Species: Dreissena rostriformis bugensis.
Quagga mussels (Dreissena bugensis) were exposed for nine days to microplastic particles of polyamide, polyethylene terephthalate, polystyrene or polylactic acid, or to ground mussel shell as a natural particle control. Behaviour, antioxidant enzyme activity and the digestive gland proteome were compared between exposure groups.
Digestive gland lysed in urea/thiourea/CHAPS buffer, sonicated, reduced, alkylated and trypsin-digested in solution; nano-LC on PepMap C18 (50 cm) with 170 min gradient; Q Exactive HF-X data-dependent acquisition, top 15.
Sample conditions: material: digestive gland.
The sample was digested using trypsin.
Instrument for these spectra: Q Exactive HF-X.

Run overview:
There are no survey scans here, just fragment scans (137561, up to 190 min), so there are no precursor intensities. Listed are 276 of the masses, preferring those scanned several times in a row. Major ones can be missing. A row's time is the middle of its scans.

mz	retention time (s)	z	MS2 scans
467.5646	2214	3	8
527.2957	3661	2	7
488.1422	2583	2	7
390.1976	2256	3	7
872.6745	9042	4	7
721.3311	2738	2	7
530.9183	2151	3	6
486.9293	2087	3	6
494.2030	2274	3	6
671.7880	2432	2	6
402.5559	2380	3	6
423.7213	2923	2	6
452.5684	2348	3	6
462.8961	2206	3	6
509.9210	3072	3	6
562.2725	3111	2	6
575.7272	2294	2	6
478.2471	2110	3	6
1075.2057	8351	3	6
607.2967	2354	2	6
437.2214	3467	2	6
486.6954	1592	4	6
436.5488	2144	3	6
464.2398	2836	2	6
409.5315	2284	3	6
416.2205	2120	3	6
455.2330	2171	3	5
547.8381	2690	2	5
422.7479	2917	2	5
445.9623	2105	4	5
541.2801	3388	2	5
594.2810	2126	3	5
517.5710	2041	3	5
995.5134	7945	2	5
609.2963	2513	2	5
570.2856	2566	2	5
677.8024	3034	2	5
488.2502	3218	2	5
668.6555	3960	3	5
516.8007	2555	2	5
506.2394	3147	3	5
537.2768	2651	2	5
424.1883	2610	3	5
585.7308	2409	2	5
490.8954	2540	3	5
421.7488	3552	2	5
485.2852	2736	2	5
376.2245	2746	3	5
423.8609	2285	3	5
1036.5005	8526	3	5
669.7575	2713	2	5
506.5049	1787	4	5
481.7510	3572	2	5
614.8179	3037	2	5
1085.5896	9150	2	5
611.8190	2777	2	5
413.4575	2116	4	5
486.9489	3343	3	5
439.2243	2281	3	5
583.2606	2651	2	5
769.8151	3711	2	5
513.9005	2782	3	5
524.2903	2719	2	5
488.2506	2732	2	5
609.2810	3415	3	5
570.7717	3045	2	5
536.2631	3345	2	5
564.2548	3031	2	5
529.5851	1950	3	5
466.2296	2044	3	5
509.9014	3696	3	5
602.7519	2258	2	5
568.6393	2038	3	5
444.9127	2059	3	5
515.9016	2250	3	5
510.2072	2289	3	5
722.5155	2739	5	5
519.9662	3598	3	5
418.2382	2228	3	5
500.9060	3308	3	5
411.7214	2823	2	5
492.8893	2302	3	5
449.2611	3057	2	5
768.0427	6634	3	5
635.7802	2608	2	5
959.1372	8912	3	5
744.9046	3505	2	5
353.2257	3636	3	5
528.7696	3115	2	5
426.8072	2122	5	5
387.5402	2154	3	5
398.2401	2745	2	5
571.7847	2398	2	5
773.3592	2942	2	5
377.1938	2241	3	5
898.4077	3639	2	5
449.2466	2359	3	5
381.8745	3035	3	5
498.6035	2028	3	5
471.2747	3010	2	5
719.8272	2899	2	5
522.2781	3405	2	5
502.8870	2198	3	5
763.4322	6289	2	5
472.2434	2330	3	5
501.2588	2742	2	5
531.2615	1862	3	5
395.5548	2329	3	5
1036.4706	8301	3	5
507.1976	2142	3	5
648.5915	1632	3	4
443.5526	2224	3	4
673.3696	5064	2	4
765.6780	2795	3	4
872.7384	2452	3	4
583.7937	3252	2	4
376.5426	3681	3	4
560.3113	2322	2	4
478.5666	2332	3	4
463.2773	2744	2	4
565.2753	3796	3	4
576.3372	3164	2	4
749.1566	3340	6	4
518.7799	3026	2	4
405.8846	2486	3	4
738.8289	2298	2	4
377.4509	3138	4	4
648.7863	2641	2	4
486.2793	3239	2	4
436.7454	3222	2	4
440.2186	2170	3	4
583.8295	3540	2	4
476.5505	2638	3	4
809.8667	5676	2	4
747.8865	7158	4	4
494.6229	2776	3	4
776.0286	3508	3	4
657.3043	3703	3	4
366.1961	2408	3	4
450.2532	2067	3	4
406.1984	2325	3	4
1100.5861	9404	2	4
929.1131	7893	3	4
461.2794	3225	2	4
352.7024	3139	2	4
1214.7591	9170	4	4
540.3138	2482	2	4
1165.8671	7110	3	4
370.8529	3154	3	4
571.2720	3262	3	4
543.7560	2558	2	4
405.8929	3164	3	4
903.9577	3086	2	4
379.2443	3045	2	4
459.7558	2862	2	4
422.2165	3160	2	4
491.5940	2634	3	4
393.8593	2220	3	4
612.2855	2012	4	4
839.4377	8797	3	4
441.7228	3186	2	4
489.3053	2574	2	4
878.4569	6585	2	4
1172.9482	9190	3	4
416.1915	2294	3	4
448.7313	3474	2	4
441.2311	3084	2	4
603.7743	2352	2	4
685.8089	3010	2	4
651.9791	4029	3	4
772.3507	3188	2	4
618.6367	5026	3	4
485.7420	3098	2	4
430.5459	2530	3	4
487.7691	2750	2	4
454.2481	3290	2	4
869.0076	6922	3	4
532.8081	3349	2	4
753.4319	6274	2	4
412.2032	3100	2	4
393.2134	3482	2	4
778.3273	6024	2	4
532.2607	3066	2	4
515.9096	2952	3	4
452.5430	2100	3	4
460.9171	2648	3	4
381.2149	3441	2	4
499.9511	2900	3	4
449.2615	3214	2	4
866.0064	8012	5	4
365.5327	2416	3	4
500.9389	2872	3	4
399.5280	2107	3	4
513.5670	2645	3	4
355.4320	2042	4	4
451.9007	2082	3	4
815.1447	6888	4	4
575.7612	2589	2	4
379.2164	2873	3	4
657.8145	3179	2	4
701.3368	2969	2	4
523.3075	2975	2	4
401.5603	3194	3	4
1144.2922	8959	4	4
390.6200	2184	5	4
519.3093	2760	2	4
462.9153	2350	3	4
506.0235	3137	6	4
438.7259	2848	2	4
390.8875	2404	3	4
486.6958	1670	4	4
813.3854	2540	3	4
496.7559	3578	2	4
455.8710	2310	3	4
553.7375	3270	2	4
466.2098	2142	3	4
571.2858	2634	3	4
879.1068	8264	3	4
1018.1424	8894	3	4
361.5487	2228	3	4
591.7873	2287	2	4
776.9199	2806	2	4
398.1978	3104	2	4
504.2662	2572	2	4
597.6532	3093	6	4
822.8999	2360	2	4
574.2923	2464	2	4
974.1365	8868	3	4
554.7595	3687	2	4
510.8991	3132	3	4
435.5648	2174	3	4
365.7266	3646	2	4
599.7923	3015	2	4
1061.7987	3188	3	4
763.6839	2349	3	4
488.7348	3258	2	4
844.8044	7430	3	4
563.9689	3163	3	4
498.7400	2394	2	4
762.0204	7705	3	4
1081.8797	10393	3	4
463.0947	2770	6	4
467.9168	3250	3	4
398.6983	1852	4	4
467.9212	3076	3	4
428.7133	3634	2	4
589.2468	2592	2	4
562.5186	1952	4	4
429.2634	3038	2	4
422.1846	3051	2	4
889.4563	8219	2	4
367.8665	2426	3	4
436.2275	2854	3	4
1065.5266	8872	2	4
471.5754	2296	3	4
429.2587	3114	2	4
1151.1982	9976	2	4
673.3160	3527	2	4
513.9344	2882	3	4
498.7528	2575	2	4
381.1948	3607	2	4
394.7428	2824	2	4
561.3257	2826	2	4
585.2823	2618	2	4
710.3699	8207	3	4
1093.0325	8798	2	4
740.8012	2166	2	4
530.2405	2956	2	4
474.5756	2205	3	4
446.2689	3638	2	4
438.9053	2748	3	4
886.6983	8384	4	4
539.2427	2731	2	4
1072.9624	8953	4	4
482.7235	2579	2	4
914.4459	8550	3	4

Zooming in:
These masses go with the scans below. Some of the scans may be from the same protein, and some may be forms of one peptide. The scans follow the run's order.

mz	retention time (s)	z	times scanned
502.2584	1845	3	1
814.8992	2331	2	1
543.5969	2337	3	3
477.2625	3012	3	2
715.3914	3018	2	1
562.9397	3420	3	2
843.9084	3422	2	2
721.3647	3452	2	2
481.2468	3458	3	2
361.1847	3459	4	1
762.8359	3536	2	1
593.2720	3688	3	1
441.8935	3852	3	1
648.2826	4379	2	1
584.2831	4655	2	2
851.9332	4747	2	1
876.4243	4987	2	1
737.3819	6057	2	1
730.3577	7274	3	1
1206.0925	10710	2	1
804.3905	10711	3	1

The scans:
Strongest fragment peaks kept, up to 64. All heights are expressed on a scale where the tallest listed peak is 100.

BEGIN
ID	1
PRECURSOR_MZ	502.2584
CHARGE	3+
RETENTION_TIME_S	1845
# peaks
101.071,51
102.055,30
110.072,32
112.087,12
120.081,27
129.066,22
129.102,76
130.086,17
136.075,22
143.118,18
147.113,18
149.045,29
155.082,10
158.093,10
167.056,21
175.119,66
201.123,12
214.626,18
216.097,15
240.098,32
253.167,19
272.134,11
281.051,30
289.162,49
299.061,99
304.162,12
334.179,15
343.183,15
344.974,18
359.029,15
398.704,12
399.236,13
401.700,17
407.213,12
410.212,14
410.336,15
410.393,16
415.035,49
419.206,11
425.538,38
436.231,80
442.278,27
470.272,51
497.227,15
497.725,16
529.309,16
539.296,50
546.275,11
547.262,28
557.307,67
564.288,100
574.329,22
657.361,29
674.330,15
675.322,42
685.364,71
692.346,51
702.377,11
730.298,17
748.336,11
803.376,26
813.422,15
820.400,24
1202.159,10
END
Best hit: LREASQQQQFNR 99%
Protein: SH3 domain-containing protein (DPMN_194384, A0A9D3XYY4, Dreissena polymorpha)
Peaks accounted for:
imm(Q): 101.07
imm(E): 102.06
imm(R-17): 112.09
imm(F): 120.08
y1-17: 158.09
y1: 175.12
SQ internal: 216.10
b2-17: 253.17
y2-17: 272.13
y2: 289.16
b6-18^2: 334.18
b6^2: 343.18
b7-17^2: 398.70
b3: 399.24
b7^2: 407.21
y3-17: 419.21
y3: 436.23
a4: 442.28
b4: 470.27
a5: 529.31
b5-18: 539.30
y4-18: 546.28
y4-17: 547.26
b5: 557.31
y4: 564.29
y5-17: 675.32
b6: 685.36
y5: 692.35
y6-17: 803.38
b7: 813.42
y6: 820.40

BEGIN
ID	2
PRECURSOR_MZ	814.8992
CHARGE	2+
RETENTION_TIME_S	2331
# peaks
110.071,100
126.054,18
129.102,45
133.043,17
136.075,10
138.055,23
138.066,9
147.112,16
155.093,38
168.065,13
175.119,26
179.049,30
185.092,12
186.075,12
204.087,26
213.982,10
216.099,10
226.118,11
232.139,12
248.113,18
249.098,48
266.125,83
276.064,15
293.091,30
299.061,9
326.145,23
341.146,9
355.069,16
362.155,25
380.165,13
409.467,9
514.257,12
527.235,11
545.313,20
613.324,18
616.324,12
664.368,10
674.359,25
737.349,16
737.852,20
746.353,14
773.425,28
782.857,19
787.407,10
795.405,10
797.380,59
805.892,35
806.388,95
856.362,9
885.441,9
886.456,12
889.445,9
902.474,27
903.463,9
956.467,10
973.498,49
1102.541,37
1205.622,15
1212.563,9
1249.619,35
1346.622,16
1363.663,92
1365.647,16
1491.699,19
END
Best hit: HQNFEAEVEANKGR 90%
Protein: SH3 domain-containing protein (DPMN_194384, A0A9D3XYY4, Dreissena polymorpha)
Peaks accounted for:
imm(H): 110.07
y1: 175.12
y2: 232.14
b2-18: 248.11
b2-17: 249.10
b2: 266.13
b3-18: 362.16
b3: 380.17
b4: 527.24
y5: 545.31
y6: 674.36
y13-18^2: 737.35
y13-17^2: 737.85
y13^2: 746.35
y7: 773.43
precursor-18^2: 805.89
precursor-17^2: 806.39
b7: 856.36
y8-17: 885.44
y8: 902.47
y9-17: 956.47
y9: 973.50
y10: 1102.54
y11: 1249.62
y12-17: 1346.62
y12: 1363.66
y13: 1491.70

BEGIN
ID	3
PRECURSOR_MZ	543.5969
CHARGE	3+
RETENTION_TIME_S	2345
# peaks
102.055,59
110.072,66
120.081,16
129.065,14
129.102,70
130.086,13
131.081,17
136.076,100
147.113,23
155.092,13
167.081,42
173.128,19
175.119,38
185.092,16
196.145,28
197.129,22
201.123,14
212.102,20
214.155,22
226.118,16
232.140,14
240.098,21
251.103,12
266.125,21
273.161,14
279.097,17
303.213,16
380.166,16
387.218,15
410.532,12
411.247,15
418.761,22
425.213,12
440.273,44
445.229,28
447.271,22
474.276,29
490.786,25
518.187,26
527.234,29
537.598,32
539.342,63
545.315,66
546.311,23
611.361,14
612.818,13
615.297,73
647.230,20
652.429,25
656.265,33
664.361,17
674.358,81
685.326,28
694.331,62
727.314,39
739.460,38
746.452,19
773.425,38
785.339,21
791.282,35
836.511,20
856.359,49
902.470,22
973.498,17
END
Same neutral mass as scan 2, in a different charge state and at about the same time. Recurring here: that scan's b7, y1, y2, y5, y6, y7, y8 and y9.
Best hit: HQNFEAEVEANKGR 99%
Protein: SH3 domain-containing protein (DPMN_194384, A0A9D3XYY4, Dreissena polymorpha)
Peaks accounted for:
imm(E): 102.06
imm(H): 110.07
imm(F): 120.08
y1: 175.12
y2: 232.14
b2: 266.13
y5^2: 273.16
b3: 380.17
y7^2: 387.22
y4: 474.28
b4: 527.23
precursor-18^3: 537.60
y5: 545.32
y6: 674.36
b6: 727.31
y7: 773.43
b7: 856.36
y8: 902.47
y9: 973.50

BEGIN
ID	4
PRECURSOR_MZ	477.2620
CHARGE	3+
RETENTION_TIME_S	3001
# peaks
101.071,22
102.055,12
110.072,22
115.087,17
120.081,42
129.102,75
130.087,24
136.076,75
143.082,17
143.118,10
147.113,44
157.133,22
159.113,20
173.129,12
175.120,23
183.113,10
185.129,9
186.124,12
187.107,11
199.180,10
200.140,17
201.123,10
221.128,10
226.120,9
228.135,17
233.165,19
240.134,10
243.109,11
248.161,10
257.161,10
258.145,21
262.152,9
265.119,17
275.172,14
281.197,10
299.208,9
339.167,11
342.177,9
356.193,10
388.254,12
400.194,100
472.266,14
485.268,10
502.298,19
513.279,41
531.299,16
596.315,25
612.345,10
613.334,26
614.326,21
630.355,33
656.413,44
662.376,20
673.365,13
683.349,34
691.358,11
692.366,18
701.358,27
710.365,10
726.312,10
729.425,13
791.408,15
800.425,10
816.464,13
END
Best hit: RQDLTSVQNLQK 99%
Protein: a variant or close relative of SH3 domain-containing protein (DPMN_194384, A0A9D3XYY4, Dreissena polymorpha)
Peaks accounted for:
imm(Q): 101.07
y1-18: 129.10
y1-17: 130.09
y1: 147.11
y2-18: 257.16
y2-17: 258.15
y2: 275.17
b6-18^2: 342.18
QNL internal: 356.19
y3: 388.25
b3: 400.19
y4-17: 485.27
y4: 502.30
b4: 513.28
b5-18: 596.32
y5-17: 613.33
b5: 614.33
y5: 630.36
a6: 673.37
b6-18: 683.35
b6: 701.36
y6: 729.43
b7: 800.43
y7: 816.46

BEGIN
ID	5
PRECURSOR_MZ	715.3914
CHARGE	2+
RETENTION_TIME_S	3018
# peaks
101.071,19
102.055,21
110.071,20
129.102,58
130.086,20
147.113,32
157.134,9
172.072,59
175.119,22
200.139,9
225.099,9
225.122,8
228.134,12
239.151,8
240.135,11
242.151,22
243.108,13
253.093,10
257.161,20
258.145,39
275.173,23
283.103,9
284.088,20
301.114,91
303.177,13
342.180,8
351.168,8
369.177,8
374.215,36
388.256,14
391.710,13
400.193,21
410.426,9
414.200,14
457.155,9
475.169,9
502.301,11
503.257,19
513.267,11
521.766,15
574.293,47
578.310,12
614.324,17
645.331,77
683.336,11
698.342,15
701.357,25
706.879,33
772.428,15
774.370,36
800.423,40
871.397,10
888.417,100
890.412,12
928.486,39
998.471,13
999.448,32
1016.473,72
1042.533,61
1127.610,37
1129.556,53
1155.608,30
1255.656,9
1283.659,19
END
Same neutral mass as scan 4, in a different charge state and at about the same time. The peaks in common include scan 4's b3, b5, b6, b7, y1, y2, y3 and y4.
Best hit: RQDLTSVQNLQK 99%
Protein: a variant or close relative of SH3 domain-containing protein (DPMN_194384, A0A9D3XYY4, Dreissena polymorpha)
Peaks accounted for:
imm(Q): 101.07
y1-18: 129.10
y1-17: 130.09
y1: 147.11
y2-18: 257.16
y2-17: 258.15
y2: 275.17
b6-18^2: 342.18
y3: 388.26
b7-18^2: 391.71
b3: 400.19
y4: 502.30
b9^2: 521.77
b10^2: 578.31
b5: 614.32
b6-18: 683.34
b6: 701.36
precursor-17^2: 706.88
a7: 772.43
b7: 800.42
b8: 928.49
b9: 1042.53
y10-18: 1127.61
b10: 1155.61
y11-18: 1255.66
b11: 1283.66

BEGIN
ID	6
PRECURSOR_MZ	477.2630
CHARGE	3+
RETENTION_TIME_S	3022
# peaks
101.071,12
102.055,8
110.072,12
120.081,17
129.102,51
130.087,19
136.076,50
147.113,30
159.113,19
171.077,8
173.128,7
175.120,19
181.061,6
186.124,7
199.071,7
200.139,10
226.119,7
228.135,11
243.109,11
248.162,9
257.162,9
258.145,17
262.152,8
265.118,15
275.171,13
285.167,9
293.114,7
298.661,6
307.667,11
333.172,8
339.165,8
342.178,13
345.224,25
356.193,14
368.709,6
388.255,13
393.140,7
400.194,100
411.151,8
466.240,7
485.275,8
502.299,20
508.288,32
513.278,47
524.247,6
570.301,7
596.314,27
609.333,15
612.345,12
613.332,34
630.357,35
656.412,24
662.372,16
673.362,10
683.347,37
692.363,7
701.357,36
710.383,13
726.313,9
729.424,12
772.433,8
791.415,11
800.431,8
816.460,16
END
Same neutral mass as scan 5, at another charge and at about the same time. Shared peaks include that scan's b3, b6, b7, y1, y2, y3 and y4.
Best hit: RQDLTSVQNLQK 99%
Protein: a variant or close relative of SH3 domain-containing protein (DPMN_194384, A0A9D3XYY4, Dreissena polymorpha)
Peaks accounted for:
imm(Q): 101.07
y1-18: 129.10
y1-17: 130.09
y1: 147.11
VQ-28 internal: 200.14
VQ internal: 228.14
QN internal: 243.11
y2-18: 257.16
y2-17: 258.15
y2: 275.17
b2: 285.17
b5-18^2: 298.66
b5^2: 307.67
b6-18^2: 342.18
QNL internal: 356.19
y3: 388.26
b3: 400.19
y4-17: 485.28
y4: 502.30
b4: 513.28
b5-18: 596.31
y5-17: 613.33
y5: 630.36
a6: 673.36
b6-18: 683.35
b6: 701.36
y6: 729.42
a7: 772.43
b7: 800.43
y7: 816.46

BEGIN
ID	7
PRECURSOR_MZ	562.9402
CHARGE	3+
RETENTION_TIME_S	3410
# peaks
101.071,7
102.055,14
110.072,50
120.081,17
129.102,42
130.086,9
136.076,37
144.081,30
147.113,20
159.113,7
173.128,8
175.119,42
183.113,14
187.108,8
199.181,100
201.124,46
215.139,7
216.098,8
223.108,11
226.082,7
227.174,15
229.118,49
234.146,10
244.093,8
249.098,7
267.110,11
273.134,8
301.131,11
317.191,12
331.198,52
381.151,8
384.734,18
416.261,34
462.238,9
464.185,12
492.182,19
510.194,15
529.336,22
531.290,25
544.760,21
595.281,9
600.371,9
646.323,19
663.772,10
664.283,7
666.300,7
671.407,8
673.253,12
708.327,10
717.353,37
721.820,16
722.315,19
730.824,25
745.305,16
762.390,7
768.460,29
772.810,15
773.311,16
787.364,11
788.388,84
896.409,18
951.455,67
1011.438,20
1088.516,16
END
Best hit: LIENEHYAADDVAAR 99%
Protein: SH3 domain-containing protein (DPMN_194384, A0A9D3XYY4, Dreissena polymorpha)
Peaks accounted for:
imm(E): 102.06
imm(H): 110.07
imm(Y): 136.08
y1: 175.12
a2: 199.18
EN-28 internal: 216.10
EN-18 internal: 226.08
b2: 227.17
EN internal: 244.09
EH-18 internal: 249.10
EH internal: 267.11
HY-28 internal: 273.13
HY internal: 301.13
y3: 317.19
NEH internal: 381.15
y4: 416.26
ENEH internal: 510.19
y5: 531.29
y10^2: 544.76
y6: 646.32
y12^2: 666.30
y7: 717.35
y13-18^2: 721.82
y13-17^2: 722.32
y13^2: 730.82
y14^2: 787.36
y8: 788.39
y9: 951.46
y10: 1088.52
Apparently also in the isolation window: VEEPAAPATLK/2 at m/z 563.31, with y1 147.11, b2 229.12, y5 529.34, y6 600.37, y7 671.41, y8 768.46

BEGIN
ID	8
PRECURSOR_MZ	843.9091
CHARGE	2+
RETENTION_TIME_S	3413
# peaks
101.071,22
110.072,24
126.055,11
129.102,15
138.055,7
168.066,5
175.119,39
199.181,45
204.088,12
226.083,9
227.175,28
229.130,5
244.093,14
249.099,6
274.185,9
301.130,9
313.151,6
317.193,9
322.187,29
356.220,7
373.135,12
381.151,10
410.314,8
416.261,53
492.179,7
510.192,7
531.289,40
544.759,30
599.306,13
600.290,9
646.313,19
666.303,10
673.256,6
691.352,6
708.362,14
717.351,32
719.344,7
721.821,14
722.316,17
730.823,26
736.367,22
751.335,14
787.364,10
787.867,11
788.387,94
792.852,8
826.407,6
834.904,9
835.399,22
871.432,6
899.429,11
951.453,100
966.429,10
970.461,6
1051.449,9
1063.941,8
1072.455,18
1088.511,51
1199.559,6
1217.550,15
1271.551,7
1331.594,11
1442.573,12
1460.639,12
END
The same neutral mass as scan 7, in a different charge state and at about the same time. Shared peaks include scan 7's y7, y8, y9, y10, y10^2, y12^2, y13^2 and y14^2.
Best hit: LIENEHYAADDVAAR 99%
Protein: SH3 domain-containing protein (DPMN_194384, A0A9D3XYY4, Dreissena polymorpha)
Peaks accounted for:
imm(H): 110.07
y1: 175.12
a2: 199.18
EN-18 internal: 226.08
b2: 227.18
y2-17: 229.13
EN internal: 244.09
HY internal: 301.13
y3: 317.19
b3: 356.22
ENE internal: 373.14
NEH internal: 381.15
y4: 416.26
ENEH internal: 510.19
y5: 531.29
y10^2: 544.76
b5: 599.31
y6: 646.31
y12^2: 666.30
a6: 708.36
y7: 717.35
y13-18^2: 721.82
y13-17^2: 722.32
y13^2: 730.82
b6: 736.37
y14^2: 787.36
y14^2 isotope: 787.87
y8: 788.39
precursor-18^2: 834.90
precursor-17^2: 835.40
a7: 871.43
b7: 899.43
y9: 951.45
b8: 970.46
y10: 1088.51
y11: 1217.55
b11: 1271.55
y12: 1331.59
y13: 1460.64

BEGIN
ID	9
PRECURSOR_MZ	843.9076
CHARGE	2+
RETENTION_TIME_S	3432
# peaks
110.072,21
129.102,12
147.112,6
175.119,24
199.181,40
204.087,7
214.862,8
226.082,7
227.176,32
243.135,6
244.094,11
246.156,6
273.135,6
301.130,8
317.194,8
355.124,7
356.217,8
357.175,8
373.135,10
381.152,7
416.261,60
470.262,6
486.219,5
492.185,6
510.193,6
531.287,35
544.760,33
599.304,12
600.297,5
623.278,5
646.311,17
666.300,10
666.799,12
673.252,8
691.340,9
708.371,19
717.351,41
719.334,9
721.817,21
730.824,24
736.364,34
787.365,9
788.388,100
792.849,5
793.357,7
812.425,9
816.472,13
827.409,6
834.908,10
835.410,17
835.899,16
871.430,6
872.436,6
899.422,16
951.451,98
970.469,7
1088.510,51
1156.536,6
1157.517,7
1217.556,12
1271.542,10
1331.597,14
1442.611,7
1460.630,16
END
Same neutral mass as scan 7, in a different charge state and at about the same time. Shared peaks include that scan's y7, y8, y9, y10, y10^2, y12^2, y13^2 and y14^2.
Best hit: LIENEHYAADDVAAR 99%
Protein: SH3 domain-containing protein (DPMN_194384, A0A9D3XYY4, Dreissena polymorpha)
Peaks accounted for:
imm(H): 110.07
y1: 175.12
a2: 199.18
EN-18 internal: 226.08
b2: 227.18
IE internal: 243.14
EN internal: 244.09
y2: 246.16
HY-28 internal: 273.14
HY internal: 301.13
y3: 317.19
ENE-18 internal: 355.12
b3: 356.22
IEN internal: 357.18
ENE internal: 373.14
NEH internal: 381.15
y4: 416.26
b4: 470.26
IENE internal: 486.22
ENEH internal: 510.19
y5: 531.29
y10^2: 544.76
b5: 599.30
y6: 646.31
y12^2: 666.30
y12^2 isotope: 666.80
a6: 708.37
y7: 717.35
b6-17: 719.33
y13-18^2: 721.82
y13^2: 730.82
b6: 736.36
y14^2: 787.37
y8: 788.39
precursor-18^2: 834.91
precursor-18^2 isotope: 835.41
a7: 871.43
a7 isotope: 872.44
b7: 899.42
y9: 951.45
b8: 970.47
y10: 1088.51
b10: 1156.54
y11: 1217.56
b11: 1271.54
y12: 1331.60
y13: 1460.63

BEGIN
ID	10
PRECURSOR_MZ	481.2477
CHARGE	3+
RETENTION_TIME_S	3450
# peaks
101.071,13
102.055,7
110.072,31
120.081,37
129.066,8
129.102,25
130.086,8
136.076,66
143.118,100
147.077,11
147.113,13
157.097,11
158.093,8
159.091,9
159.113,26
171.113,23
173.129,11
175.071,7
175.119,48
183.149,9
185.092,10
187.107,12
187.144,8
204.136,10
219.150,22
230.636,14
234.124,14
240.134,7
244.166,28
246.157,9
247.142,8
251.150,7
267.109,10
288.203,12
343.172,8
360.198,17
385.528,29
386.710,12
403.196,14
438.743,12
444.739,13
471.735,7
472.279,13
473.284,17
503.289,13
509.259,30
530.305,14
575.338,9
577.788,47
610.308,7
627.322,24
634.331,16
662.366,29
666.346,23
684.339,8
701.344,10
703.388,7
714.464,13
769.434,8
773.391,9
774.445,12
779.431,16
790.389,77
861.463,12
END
Best hit: SSLHELWEERR 90%
Protein: SH3 domain-containing protein (DPMN_194384, A0A9D3XYY4, Dreissena polymorpha)
Peaks accounted for:
imm(E): 102.06
imm(H): 110.07
a2: 147.08
y1-17: 158.09
imm(W): 159.09
b2: 175.07
y1: 175.12
y3^2: 230.64
y8^3: 385.53
y6^2: 444.74
y7^2: 509.26
y8^2: 577.79
y9^2: 634.33

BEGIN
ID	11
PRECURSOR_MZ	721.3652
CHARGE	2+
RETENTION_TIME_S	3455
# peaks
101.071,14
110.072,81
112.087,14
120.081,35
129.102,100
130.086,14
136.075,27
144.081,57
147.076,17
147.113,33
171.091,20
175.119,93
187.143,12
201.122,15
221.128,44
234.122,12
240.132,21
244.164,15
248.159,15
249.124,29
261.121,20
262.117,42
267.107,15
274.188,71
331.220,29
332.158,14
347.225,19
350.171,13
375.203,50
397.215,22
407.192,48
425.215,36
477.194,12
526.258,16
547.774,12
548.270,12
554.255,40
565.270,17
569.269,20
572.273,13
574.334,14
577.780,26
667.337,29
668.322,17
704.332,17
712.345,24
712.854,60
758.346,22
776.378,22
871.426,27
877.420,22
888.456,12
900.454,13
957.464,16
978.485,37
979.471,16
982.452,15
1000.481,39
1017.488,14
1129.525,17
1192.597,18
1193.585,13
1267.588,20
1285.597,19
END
Best hit: SSLHELWEERR 99%
Protein: SH3 domain-containing protein (DPMN_194384, A0A9D3XYY4, Dreissena polymorpha)
Peaks accounted for:
imm(H): 110.07
imm(R-17): 112.09
a2: 147.08
y1: 175.12
y2: 331.22
a4: 397.22
b4: 425.22
a5: 526.26
b5: 554.26
y8-17^2: 569.27
y4-17: 572.27
y8^2: 577.78
b6: 667.34
precursor-18^2: 712.35
precursor-17^2: 712.85
y5-17: 758.35
y6-17: 871.43
y6: 888.46
b8: 982.45
y7-17: 1000.48
y7: 1017.49
b10: 1267.59

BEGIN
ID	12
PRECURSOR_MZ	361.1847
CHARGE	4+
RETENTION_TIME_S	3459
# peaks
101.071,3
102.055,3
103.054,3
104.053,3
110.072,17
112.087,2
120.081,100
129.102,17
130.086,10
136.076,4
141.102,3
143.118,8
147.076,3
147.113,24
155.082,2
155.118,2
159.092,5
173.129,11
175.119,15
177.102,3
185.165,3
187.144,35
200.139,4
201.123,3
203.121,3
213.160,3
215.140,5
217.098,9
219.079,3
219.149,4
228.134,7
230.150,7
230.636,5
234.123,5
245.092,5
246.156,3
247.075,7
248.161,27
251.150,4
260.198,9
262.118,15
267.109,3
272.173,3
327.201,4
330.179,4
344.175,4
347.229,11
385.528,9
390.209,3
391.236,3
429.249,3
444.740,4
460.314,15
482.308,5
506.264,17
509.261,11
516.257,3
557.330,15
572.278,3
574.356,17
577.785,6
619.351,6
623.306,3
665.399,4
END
Same neutral mass as scan 10, in a different charge state and at about the same time. The peaks in common include that scan's y1, y3^2, y6^2, y7^2, y8^2 and y8^3.
Best hit: SSLHELWEERR 90%
Protein: SH3 domain-containing protein (DPMN_194384, A0A9D3XYY4, Dreissena polymorpha)
Peaks accounted for:
imm(E): 102.06
imm(H): 110.07
imm(R-17): 112.09
a2: 147.08
imm(W): 159.09
y1: 175.12
y3^2: 230.64
y8^3: 385.53
y6^2: 444.74
y7^2: 509.26
y4-17: 572.28
y8^2: 577.79

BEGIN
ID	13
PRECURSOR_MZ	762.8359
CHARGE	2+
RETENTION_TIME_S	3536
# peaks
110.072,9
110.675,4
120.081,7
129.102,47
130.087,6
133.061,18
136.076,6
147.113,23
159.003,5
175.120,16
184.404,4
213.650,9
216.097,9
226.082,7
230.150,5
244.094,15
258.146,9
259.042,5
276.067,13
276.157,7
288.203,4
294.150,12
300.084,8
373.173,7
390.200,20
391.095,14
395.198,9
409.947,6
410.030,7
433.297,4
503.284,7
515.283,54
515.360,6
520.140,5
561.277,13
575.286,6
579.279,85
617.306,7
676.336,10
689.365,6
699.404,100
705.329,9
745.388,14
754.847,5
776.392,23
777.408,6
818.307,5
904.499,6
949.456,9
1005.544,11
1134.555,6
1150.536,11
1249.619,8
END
Best hit: DC(cam)DETKSWINEK 99%
Protein: SH3 domain-containing protein (DPMN_194384, A0A9D3XYY4, Dreissena polymorpha)
Peaks accounted for:
y1-18: 129.10
y1-17: 130.09
y1: 147.11
y2-18: 258.15
b2: 276.07
y2: 276.16
y3-17: 373.17
y3: 390.20
b3: 391.10
y4: 503.28
b4: 520.14
y5: 689.37
y11^2: 705.33
y6: 776.39
b7-18: 818.31
y7: 904.50
y8: 1005.54
y10: 1249.62

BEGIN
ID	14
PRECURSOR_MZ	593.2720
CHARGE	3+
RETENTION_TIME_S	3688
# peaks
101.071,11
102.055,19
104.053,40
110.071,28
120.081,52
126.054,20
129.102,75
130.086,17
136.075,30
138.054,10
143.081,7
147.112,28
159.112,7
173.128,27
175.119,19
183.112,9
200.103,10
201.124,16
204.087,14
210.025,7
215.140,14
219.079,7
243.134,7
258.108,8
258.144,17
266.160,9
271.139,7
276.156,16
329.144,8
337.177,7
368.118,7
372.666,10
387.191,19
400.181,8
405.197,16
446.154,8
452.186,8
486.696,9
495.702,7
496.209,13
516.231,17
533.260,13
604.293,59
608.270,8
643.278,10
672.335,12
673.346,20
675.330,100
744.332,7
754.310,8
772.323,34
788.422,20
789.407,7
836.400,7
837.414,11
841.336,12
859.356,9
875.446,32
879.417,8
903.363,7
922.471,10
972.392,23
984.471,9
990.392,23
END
Best hit: KHDDFEMSLAAQEEK 99%
Protein: SH3 domain-containing protein (DPMN_194384, A0A9D3XYY4, Dreissena polymorpha)
Peaks accounted for:
imm(Q): 101.07
imm(E): 102.06
imm(M): 104.05
imm(H): 110.07
imm(F): 120.08
y1-18: 129.10
y1-17: 130.09
AA internal: 143.08
y1: 147.11
SL-28 internal: 173.13
SL-18 internal: 183.11
AQ internal: 200.10
SL internal: 201.12
MS internal: 219.08
QE internal: 258.11
y2-18: 258.14
b2: 266.16
AAQ internal: 271.14
y2: 276.16
AQE internal: 329.14
HDD internal: 368.12
y3-18: 387.19
AAQE internal: 400.18
y3: 405.20
b7^2: 452.19
b8-18^2: 486.70
b8^2: 495.70
b4: 496.21
y4-17: 516.23
y4: 533.26
y5: 604.29
b5: 643.28
y6: 675.33
a6: 744.33
b6-18: 754.31
b6: 772.32
y7: 788.42
y8: 875.45
b7: 903.36
b8-18: 972.39
b8: 990.39

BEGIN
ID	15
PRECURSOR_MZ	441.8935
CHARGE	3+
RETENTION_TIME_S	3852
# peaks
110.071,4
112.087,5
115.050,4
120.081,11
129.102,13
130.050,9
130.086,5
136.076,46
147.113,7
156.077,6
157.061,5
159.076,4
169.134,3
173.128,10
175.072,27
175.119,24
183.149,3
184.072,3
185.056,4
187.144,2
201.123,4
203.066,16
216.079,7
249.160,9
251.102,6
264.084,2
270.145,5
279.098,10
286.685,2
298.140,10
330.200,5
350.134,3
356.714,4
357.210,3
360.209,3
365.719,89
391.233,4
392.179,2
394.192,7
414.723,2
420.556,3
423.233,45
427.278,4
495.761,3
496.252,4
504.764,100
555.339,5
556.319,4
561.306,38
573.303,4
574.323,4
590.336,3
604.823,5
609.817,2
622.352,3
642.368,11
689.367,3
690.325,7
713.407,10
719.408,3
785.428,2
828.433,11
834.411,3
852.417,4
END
Best hit: DSLYDASQLRR 99%
Protein: SH3 domain-containing protein (DPMN_194384, A0A9D3XYY4, Dreissena polymorpha)
Peaks accounted for:
imm(R-17): 112.09
imm(Y): 136.08
AS internal: 159.08
SL-28 internal: 173.13
a2: 175.07
y1: 175.12
b2-18: 185.06
SL internal: 201.12
b2: 203.07
YD-28 internal: 251.10
YD internal: 279.10
y4^2: 286.69
b3-18: 298.14
y5^2: 330.20
YDA internal: 350.13
y6-18^2: 356.71
y6-17^2: 357.21
y6^2: 365.72
LYD internal: 392.18
y7-17^2: 414.72
y7^2: 423.23
y3-17: 427.28
y8-18^2: 495.76
y8-17^2: 496.25
y8^2: 504.76
y4-17: 555.34
y9^2: 561.31
y10^2: 604.82
y5-17: 642.37
y6-17: 713.41
y7-17: 828.43

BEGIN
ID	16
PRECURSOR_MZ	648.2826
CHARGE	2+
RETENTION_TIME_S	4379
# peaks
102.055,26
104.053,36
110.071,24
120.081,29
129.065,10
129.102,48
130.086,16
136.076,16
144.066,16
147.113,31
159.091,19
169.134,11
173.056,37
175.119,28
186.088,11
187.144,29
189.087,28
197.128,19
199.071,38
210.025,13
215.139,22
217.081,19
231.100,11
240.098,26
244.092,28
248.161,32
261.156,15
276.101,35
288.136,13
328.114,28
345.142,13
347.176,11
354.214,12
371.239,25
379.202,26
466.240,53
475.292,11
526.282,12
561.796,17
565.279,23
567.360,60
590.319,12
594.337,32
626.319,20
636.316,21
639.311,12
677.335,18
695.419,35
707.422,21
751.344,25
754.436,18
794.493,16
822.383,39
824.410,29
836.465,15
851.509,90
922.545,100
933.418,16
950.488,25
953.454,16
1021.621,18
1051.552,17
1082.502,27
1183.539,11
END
Best hit: DTEQADAWMTK 99%
Protein: SH3 domain-containing protein (DPMN_194384, A0A9D3XYY4, Dreissena polymorpha)
Peaks accounted for:
imm(E): 102.06
imm(M): 104.05
y1-18: 129.10
y1-17: 130.09
y1: 147.11
imm(W): 159.09
a2: 189.09
b2-18: 199.07
b2: 217.08
y2: 248.16
b3-18: 328.11
y3: 379.20
y4: 565.28
y5: 636.32
y6: 751.34
y7: 822.38
y8-17: 933.42
Apparently also in the isolation window: LTEEFSDTLNK/2 at m/z 648.82, with b2 215.14, y2 261.16, y5 590.32, y7 824.41, y8 953.45, y9 1082.50

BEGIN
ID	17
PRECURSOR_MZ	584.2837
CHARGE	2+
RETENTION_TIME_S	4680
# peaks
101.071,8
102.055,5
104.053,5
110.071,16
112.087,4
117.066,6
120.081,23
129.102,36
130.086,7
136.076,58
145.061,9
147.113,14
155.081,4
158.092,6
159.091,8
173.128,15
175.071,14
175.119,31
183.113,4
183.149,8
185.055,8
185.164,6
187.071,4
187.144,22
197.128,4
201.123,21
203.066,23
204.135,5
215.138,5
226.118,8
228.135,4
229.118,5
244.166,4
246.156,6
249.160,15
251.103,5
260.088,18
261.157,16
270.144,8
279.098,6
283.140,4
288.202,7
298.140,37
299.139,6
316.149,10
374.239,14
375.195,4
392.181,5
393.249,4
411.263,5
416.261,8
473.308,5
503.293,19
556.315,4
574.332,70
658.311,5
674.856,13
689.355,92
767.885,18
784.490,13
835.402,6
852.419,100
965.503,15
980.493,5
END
Best hit: DSLYDASQLR 99%
Protein: SH3 domain-containing protein (DPMN_194384, A0A9D3XYY4, Dreissena polymorpha)
Peaks accounted for:
imm(Q): 101.07
imm(R-17): 112.09
imm(Y): 136.08
y1-17: 158.09
SL-28 internal: 173.13
a2: 175.07
y1: 175.12
SL-18 internal: 183.11
b2-18: 185.06
DA internal: 187.07
SL internal: 201.12
b2: 203.07
YD-28 internal: 251.10
YD internal: 279.10
y2: 288.20
b3-18: 298.14
b3: 316.15
LYD internal: 392.18
y3: 416.26
y4: 503.29
y5-18: 556.32
y5: 574.33
y6: 689.36
y7: 852.42
y8: 965.50

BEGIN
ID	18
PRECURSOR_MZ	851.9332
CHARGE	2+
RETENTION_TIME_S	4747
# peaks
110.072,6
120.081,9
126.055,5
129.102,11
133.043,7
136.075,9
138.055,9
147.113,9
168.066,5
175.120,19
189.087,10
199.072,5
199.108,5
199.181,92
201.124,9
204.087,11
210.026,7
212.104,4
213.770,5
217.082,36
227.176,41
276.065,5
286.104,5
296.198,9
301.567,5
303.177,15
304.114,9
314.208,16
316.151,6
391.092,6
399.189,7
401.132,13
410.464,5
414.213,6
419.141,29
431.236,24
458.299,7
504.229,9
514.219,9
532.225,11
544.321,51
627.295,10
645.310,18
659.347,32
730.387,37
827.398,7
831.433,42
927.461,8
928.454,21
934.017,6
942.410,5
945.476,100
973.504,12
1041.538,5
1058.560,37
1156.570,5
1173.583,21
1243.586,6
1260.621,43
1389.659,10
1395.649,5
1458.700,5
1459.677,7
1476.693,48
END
Best hit: LISESDINTADIQNR(me) 35%
Protein: a variant or close relative of SH3 domain-containing protein (DPMN_194384, A0A9D3XYY4, Dreissena polymorpha), if the peptide is right
Peaks accounted for:
SE-28 internal: 189.09
SE-18 internal: 199.07
a2: 199.18
IS internal: 201.12
SE internal: 217.08
b2: 227.18
SES-18 internal: 286.10
b3-18: 296.20
y2: 303.18
SES internal: 304.11
b3: 314.21
SDI internal: 316.15
y3-17: 414.21
SESD internal: 419.14
y3: 431.24
y4: 544.32
b6-18: 627.30
b6: 645.31
y5: 659.35
y6: 730.39
y7: 831.43
y8-18: 927.46
y8-17: 928.45
y8: 945.48
y9-17: 1041.54
y9: 1058.56
y10-17: 1156.57
y10: 1173.58
y11-17: 1243.59
y11: 1260.62
y12: 1389.66
y13-17: 1459.68
y13: 1476.69

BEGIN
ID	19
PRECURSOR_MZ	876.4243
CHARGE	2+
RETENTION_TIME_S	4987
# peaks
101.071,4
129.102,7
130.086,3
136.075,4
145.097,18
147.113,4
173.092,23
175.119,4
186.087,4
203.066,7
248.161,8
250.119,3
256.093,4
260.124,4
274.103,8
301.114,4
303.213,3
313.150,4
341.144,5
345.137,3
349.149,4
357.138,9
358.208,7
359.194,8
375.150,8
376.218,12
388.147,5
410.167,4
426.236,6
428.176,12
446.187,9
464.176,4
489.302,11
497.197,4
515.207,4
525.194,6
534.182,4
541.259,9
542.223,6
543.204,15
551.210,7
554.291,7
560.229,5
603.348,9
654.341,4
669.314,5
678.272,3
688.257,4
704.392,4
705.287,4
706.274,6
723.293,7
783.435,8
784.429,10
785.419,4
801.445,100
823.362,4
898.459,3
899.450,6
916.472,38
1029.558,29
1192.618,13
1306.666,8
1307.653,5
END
Best hit: TASDANYLDPTNLQTK 99%
Protein: SH3 domain-containing protein (DPMN_194384, A0A9D3XYY4, Dreissena polymorpha)
Peaks accounted for:
imm(Q): 101.07
y1-18: 129.10
y1-17: 130.09
imm(Y): 136.08
a2: 145.10
y1: 147.11
b2: 173.09
AN internal: 186.09
SD internal: 203.07
y2: 248.16
ASD-18 internal: 256.09
b3: 260.12
ASD internal: 274.10
DAN internal: 301.11
PTN internal: 313.15
ASDA internal: 345.14
ANY internal: 349.15
b4-18: 357.14
y3-18: 358.21
y3-17: 359.19
b4: 375.15
y3: 376.22
SDAN internal: 388.15
PTNL internal: 426.24
b5-18: 428.18
b5: 446.19
DANY internal: 464.18
y4: 489.30
b6-18: 542.22
b6-17: 543.20
PTNLQ internal: 554.29
b6: 560.23
y5: 603.35
y6: 704.39
b7-18: 705.29
b7: 723.29
y7-18: 783.44
y7: 801.45
y8-18: 898.46
y8-17: 899.45
y8: 916.47
y9: 1029.56
y10: 1192.62
y11: 1306.67

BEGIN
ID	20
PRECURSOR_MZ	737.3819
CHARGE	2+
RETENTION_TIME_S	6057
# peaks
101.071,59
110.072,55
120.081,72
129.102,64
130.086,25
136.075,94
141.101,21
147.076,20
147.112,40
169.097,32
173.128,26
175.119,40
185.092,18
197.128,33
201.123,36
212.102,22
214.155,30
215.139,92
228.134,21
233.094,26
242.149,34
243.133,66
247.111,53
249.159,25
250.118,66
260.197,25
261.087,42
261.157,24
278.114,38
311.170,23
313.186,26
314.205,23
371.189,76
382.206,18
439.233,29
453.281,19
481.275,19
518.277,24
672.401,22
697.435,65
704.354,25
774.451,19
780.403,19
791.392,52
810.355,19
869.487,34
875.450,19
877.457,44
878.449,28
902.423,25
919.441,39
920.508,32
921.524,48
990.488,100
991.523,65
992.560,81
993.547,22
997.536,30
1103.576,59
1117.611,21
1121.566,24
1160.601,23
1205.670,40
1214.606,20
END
Best hit: LEQLAQSWEELK 99%
Protein: a variant or close relative of SH3 domain-containing protein (DPMN_194384, A0A9D3XYY4, Dreissena polymorpha)
Peaks accounted for:
imm(Q): 101.07
y1-18: 129.10
y1-17: 130.09
y1: 147.11
a2: 215.14
b2: 243.13
y2: 260.20
QLA internal: 313.19
b3: 371.19
y4: 518.28
y5: 704.35
y6: 791.39
y7-17: 902.42
y7: 919.44
y8: 990.49
y9: 1103.58
y10-17: 1214.61

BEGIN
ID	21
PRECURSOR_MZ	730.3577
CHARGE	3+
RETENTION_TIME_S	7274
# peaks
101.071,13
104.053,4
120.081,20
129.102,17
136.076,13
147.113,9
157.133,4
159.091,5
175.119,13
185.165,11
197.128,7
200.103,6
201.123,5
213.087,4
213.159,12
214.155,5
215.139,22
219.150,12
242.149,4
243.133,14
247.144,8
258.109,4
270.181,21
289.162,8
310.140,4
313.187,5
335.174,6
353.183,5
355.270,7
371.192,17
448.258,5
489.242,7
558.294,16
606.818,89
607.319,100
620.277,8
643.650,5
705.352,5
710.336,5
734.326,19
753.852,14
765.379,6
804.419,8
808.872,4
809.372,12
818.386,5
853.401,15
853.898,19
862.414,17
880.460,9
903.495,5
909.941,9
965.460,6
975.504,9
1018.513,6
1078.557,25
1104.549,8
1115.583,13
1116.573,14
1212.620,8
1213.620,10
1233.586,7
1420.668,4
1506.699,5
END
Compared with scan 20, the neutral mass is about 715.30 Da heavier. Shared peaks include scan 20's b2 and b3. Moved by the same mass: that scan's y1 to 862.41 (y7 here), y2 to 975.50 (y8 here), y4 to 1233.59 (y10 here), y6 to 1506.70 (y12 here).
Best hit: LEQLAQSWEELKNMAENR 99%
Protein: a variant or close relative of SH3 domain-containing protein (DPMN_194384, A0A9D3XYY4, Dreissena polymorpha)
Peaks accounted for:
imm(Q): 101.07
imm(M): 104.05
imm(W): 159.09
y1: 175.12
a2: 215.14
b2: 243.13
y2: 289.16
QLA internal: 313.19
b3-18: 353.18
b3: 371.19
y4: 489.24
y5: 620.28
y11^2: 710.34
y6: 734.33
y12^2: 753.85
y13-18^2: 808.87
y13-17^2: 809.37
y14^2: 853.40
y14^2 isotope: 853.90
y7: 862.41
y15^2: 909.94
y16-17^2: 965.46
y8: 975.50
y9: 1104.55
y10: 1233.59
y12: 1506.70

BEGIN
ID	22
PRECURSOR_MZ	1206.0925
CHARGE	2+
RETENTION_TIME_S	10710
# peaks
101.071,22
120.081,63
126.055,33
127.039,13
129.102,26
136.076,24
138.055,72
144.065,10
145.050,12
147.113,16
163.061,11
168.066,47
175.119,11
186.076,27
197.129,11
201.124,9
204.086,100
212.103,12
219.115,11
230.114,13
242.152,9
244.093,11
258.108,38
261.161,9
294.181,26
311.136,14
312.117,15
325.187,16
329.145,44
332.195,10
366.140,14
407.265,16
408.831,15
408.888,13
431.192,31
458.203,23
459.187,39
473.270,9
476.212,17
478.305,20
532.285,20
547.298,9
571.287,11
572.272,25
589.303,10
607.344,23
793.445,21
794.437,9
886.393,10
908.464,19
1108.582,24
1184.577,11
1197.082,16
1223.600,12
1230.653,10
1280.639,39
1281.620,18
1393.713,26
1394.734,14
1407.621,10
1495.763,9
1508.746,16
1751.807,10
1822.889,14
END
Best hit: QEAFLANEDLGDSLDSVEALFK 90%
Protein: SH3 domain-containing protein (DPMN_194384, A0A9D3XYY4, Dreissena polymorpha)
Peaks accounted for:
a1: 101.07
imm(F): 120.08
y1-18: 129.10
y1: 147.11
SL internal: 201.12
a2: 230.11
NE internal: 244.09
b2: 258.11
FL internal: 261.16
y2: 294.18
b3-18: 311.14
b3-17: 312.12
b3: 329.15
AFL internal: 332.20
y3: 407.27
b4-18: 458.20
b4-17: 459.19
b4: 476.21
y4: 478.31
b5-18: 571.29
b5-17: 572.27
b5: 589.30
y5: 607.34
y7: 793.45
b8-17: 886.39
y8: 908.46
y10: 1108.58
precursor-18^2: 1197.08
y11: 1223.60
y12: 1280.64
y13: 1393.71
y14: 1508.75
y16: 1751.81
y17: 1822.89

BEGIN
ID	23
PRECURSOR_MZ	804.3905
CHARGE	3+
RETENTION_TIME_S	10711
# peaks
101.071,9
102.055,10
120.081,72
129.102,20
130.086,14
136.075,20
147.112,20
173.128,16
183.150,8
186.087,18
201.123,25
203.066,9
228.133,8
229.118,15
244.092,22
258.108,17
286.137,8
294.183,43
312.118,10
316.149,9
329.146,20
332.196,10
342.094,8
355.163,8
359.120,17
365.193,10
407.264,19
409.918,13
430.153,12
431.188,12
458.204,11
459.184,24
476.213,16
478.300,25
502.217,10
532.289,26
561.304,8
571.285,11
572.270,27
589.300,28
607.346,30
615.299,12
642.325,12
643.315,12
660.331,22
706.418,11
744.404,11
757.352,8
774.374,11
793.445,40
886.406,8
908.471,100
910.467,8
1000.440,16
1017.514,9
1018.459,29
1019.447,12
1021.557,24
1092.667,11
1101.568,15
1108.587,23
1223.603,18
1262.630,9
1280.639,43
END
Same neutral mass as scan 22, at another charge and at about the same time. Shared peaks include scan 22's y3, y4, y5, y7, y8, y10, y11 and y12.
Best hit: QEAFLANEDLGDSLDSVEALFK 99%
Protein: SH3 domain-containing protein (DPMN_194384, A0A9D3XYY4, Dreissena polymorpha)
Peaks accounted for:
a1: 101.07
imm(E): 102.06
imm(F): 120.08
y1-18: 129.10
y1-17: 130.09
y1: 147.11
SL-28 internal: 173.13
AN internal: 186.09
SL internal: 201.12
DS internal: 203.07
DL internal: 229.12
NE internal: 244.09
b2: 258.11
DLG internal: 286.14
y2: 294.18
b3-17: 312.12
DSL internal: 316.15
b3: 329.15
AFL internal: 332.20
NED internal: 359.12
y3: 407.26
b4-18: 458.20
b4-17: 459.18
b4: 476.21
y4: 478.30
a5: 561.30
b5-18: 571.29
b5-17: 572.27
b5: 589.30
y5: 607.35
b6-18: 642.33
b6-17: 643.32
b6: 660.33
y6: 706.42
b7-17: 757.35
b7: 774.37
y7: 793.45
b8-17: 886.41
y8: 908.47
b9-18: 1000.44
b9: 1018.46
y9: 1021.56
y10: 1108.59
y11: 1223.60
y12-18: 1262.63
y12: 1280.64

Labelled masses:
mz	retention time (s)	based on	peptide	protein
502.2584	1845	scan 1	LREASQQQQFNR	SH3 domain-containing protein (A0A9D3XYY4)
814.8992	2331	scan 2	HQNFEAEVEANKGR	SH3 domain-containing protein (A0A9D3XYY4)
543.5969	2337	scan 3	HQNFEAEVEANKGR	SH3 domain-containing protein (A0A9D3XYY4)
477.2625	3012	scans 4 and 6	RQDLTSVQNLQK	a variant or close relative of SH3 domain-containing protein (A0A9D3XYY4)
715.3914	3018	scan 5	RQDLTSVQNLQK	a variant or close relative of SH3 domain-containing protein (A0A9D3XYY4)
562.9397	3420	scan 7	LIENEHYAADDVAAR	SH3 domain-containing protein (A0A9D3XYY4)
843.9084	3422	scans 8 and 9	LIENEHYAADDVAAR	SH3 domain-containing protein (A0A9D3XYY4)
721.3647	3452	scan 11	SSLHELWEERR	SH3 domain-containing protein (A0A9D3XYY4)
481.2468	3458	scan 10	SSLHELWEERR	SH3 domain-containing protein (A0A9D3XYY4)
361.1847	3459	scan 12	SSLHELWEERR	SH3 domain-containing protein (A0A9D3XYY4)
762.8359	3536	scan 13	DC(cam)DETKSWINEK	SH3 domain-containing protein (A0A9D3XYY4)
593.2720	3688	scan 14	KHDDFEMSLAAQEEK	SH3 domain-containing protein (A0A9D3XYY4)
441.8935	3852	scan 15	DSLYDASQLRR	SH3 domain-containing protein (A0A9D3XYY4)
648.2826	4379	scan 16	DTEQADAWMTK	SH3 domain-containing protein (A0A9D3XYY4)
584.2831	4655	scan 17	DSLYDASQLR	SH3 domain-containing protein (A0A9D3XYY4)
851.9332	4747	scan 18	LISESDINTADIQNR(me) (only a guess)	a variant or close relative of SH3 domain-containing protein (A0A9D3XYY4), if the peptide is right
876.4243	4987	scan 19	TASDANYLDPTNLQTK	SH3 domain-containing protein (A0A9D3XYY4)
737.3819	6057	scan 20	LEQLAQSWEELK	a variant or close relative of SH3 domain-containing protein (A0A9D3XYY4)
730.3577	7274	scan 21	LEQLAQSWEELKNMAENR	a variant or close relative of SH3 domain-containing protein (A0A9D3XYY4)
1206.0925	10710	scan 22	QEAFLANEDLGDSLDSVEALFK	SH3 domain-containing protein (A0A9D3XYY4)
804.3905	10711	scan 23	QEAFLANEDLGDSLDSVEALFK	SH3 domain-containing protein (A0A9D3XYY4)

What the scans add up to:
- Scans 1, 2, 3, 4, 5, 6, 7, 8, 9, 10, 11, 12, 13, 14, 15, 16, 17, 19, 20, 21, 22 and 23: 14 peptides of SH3 domain-containing protein (DPMN_194384, A0A9D3XYY4, Dreissena polymorpha) or of its close relatives. Scan 18 may belong here too.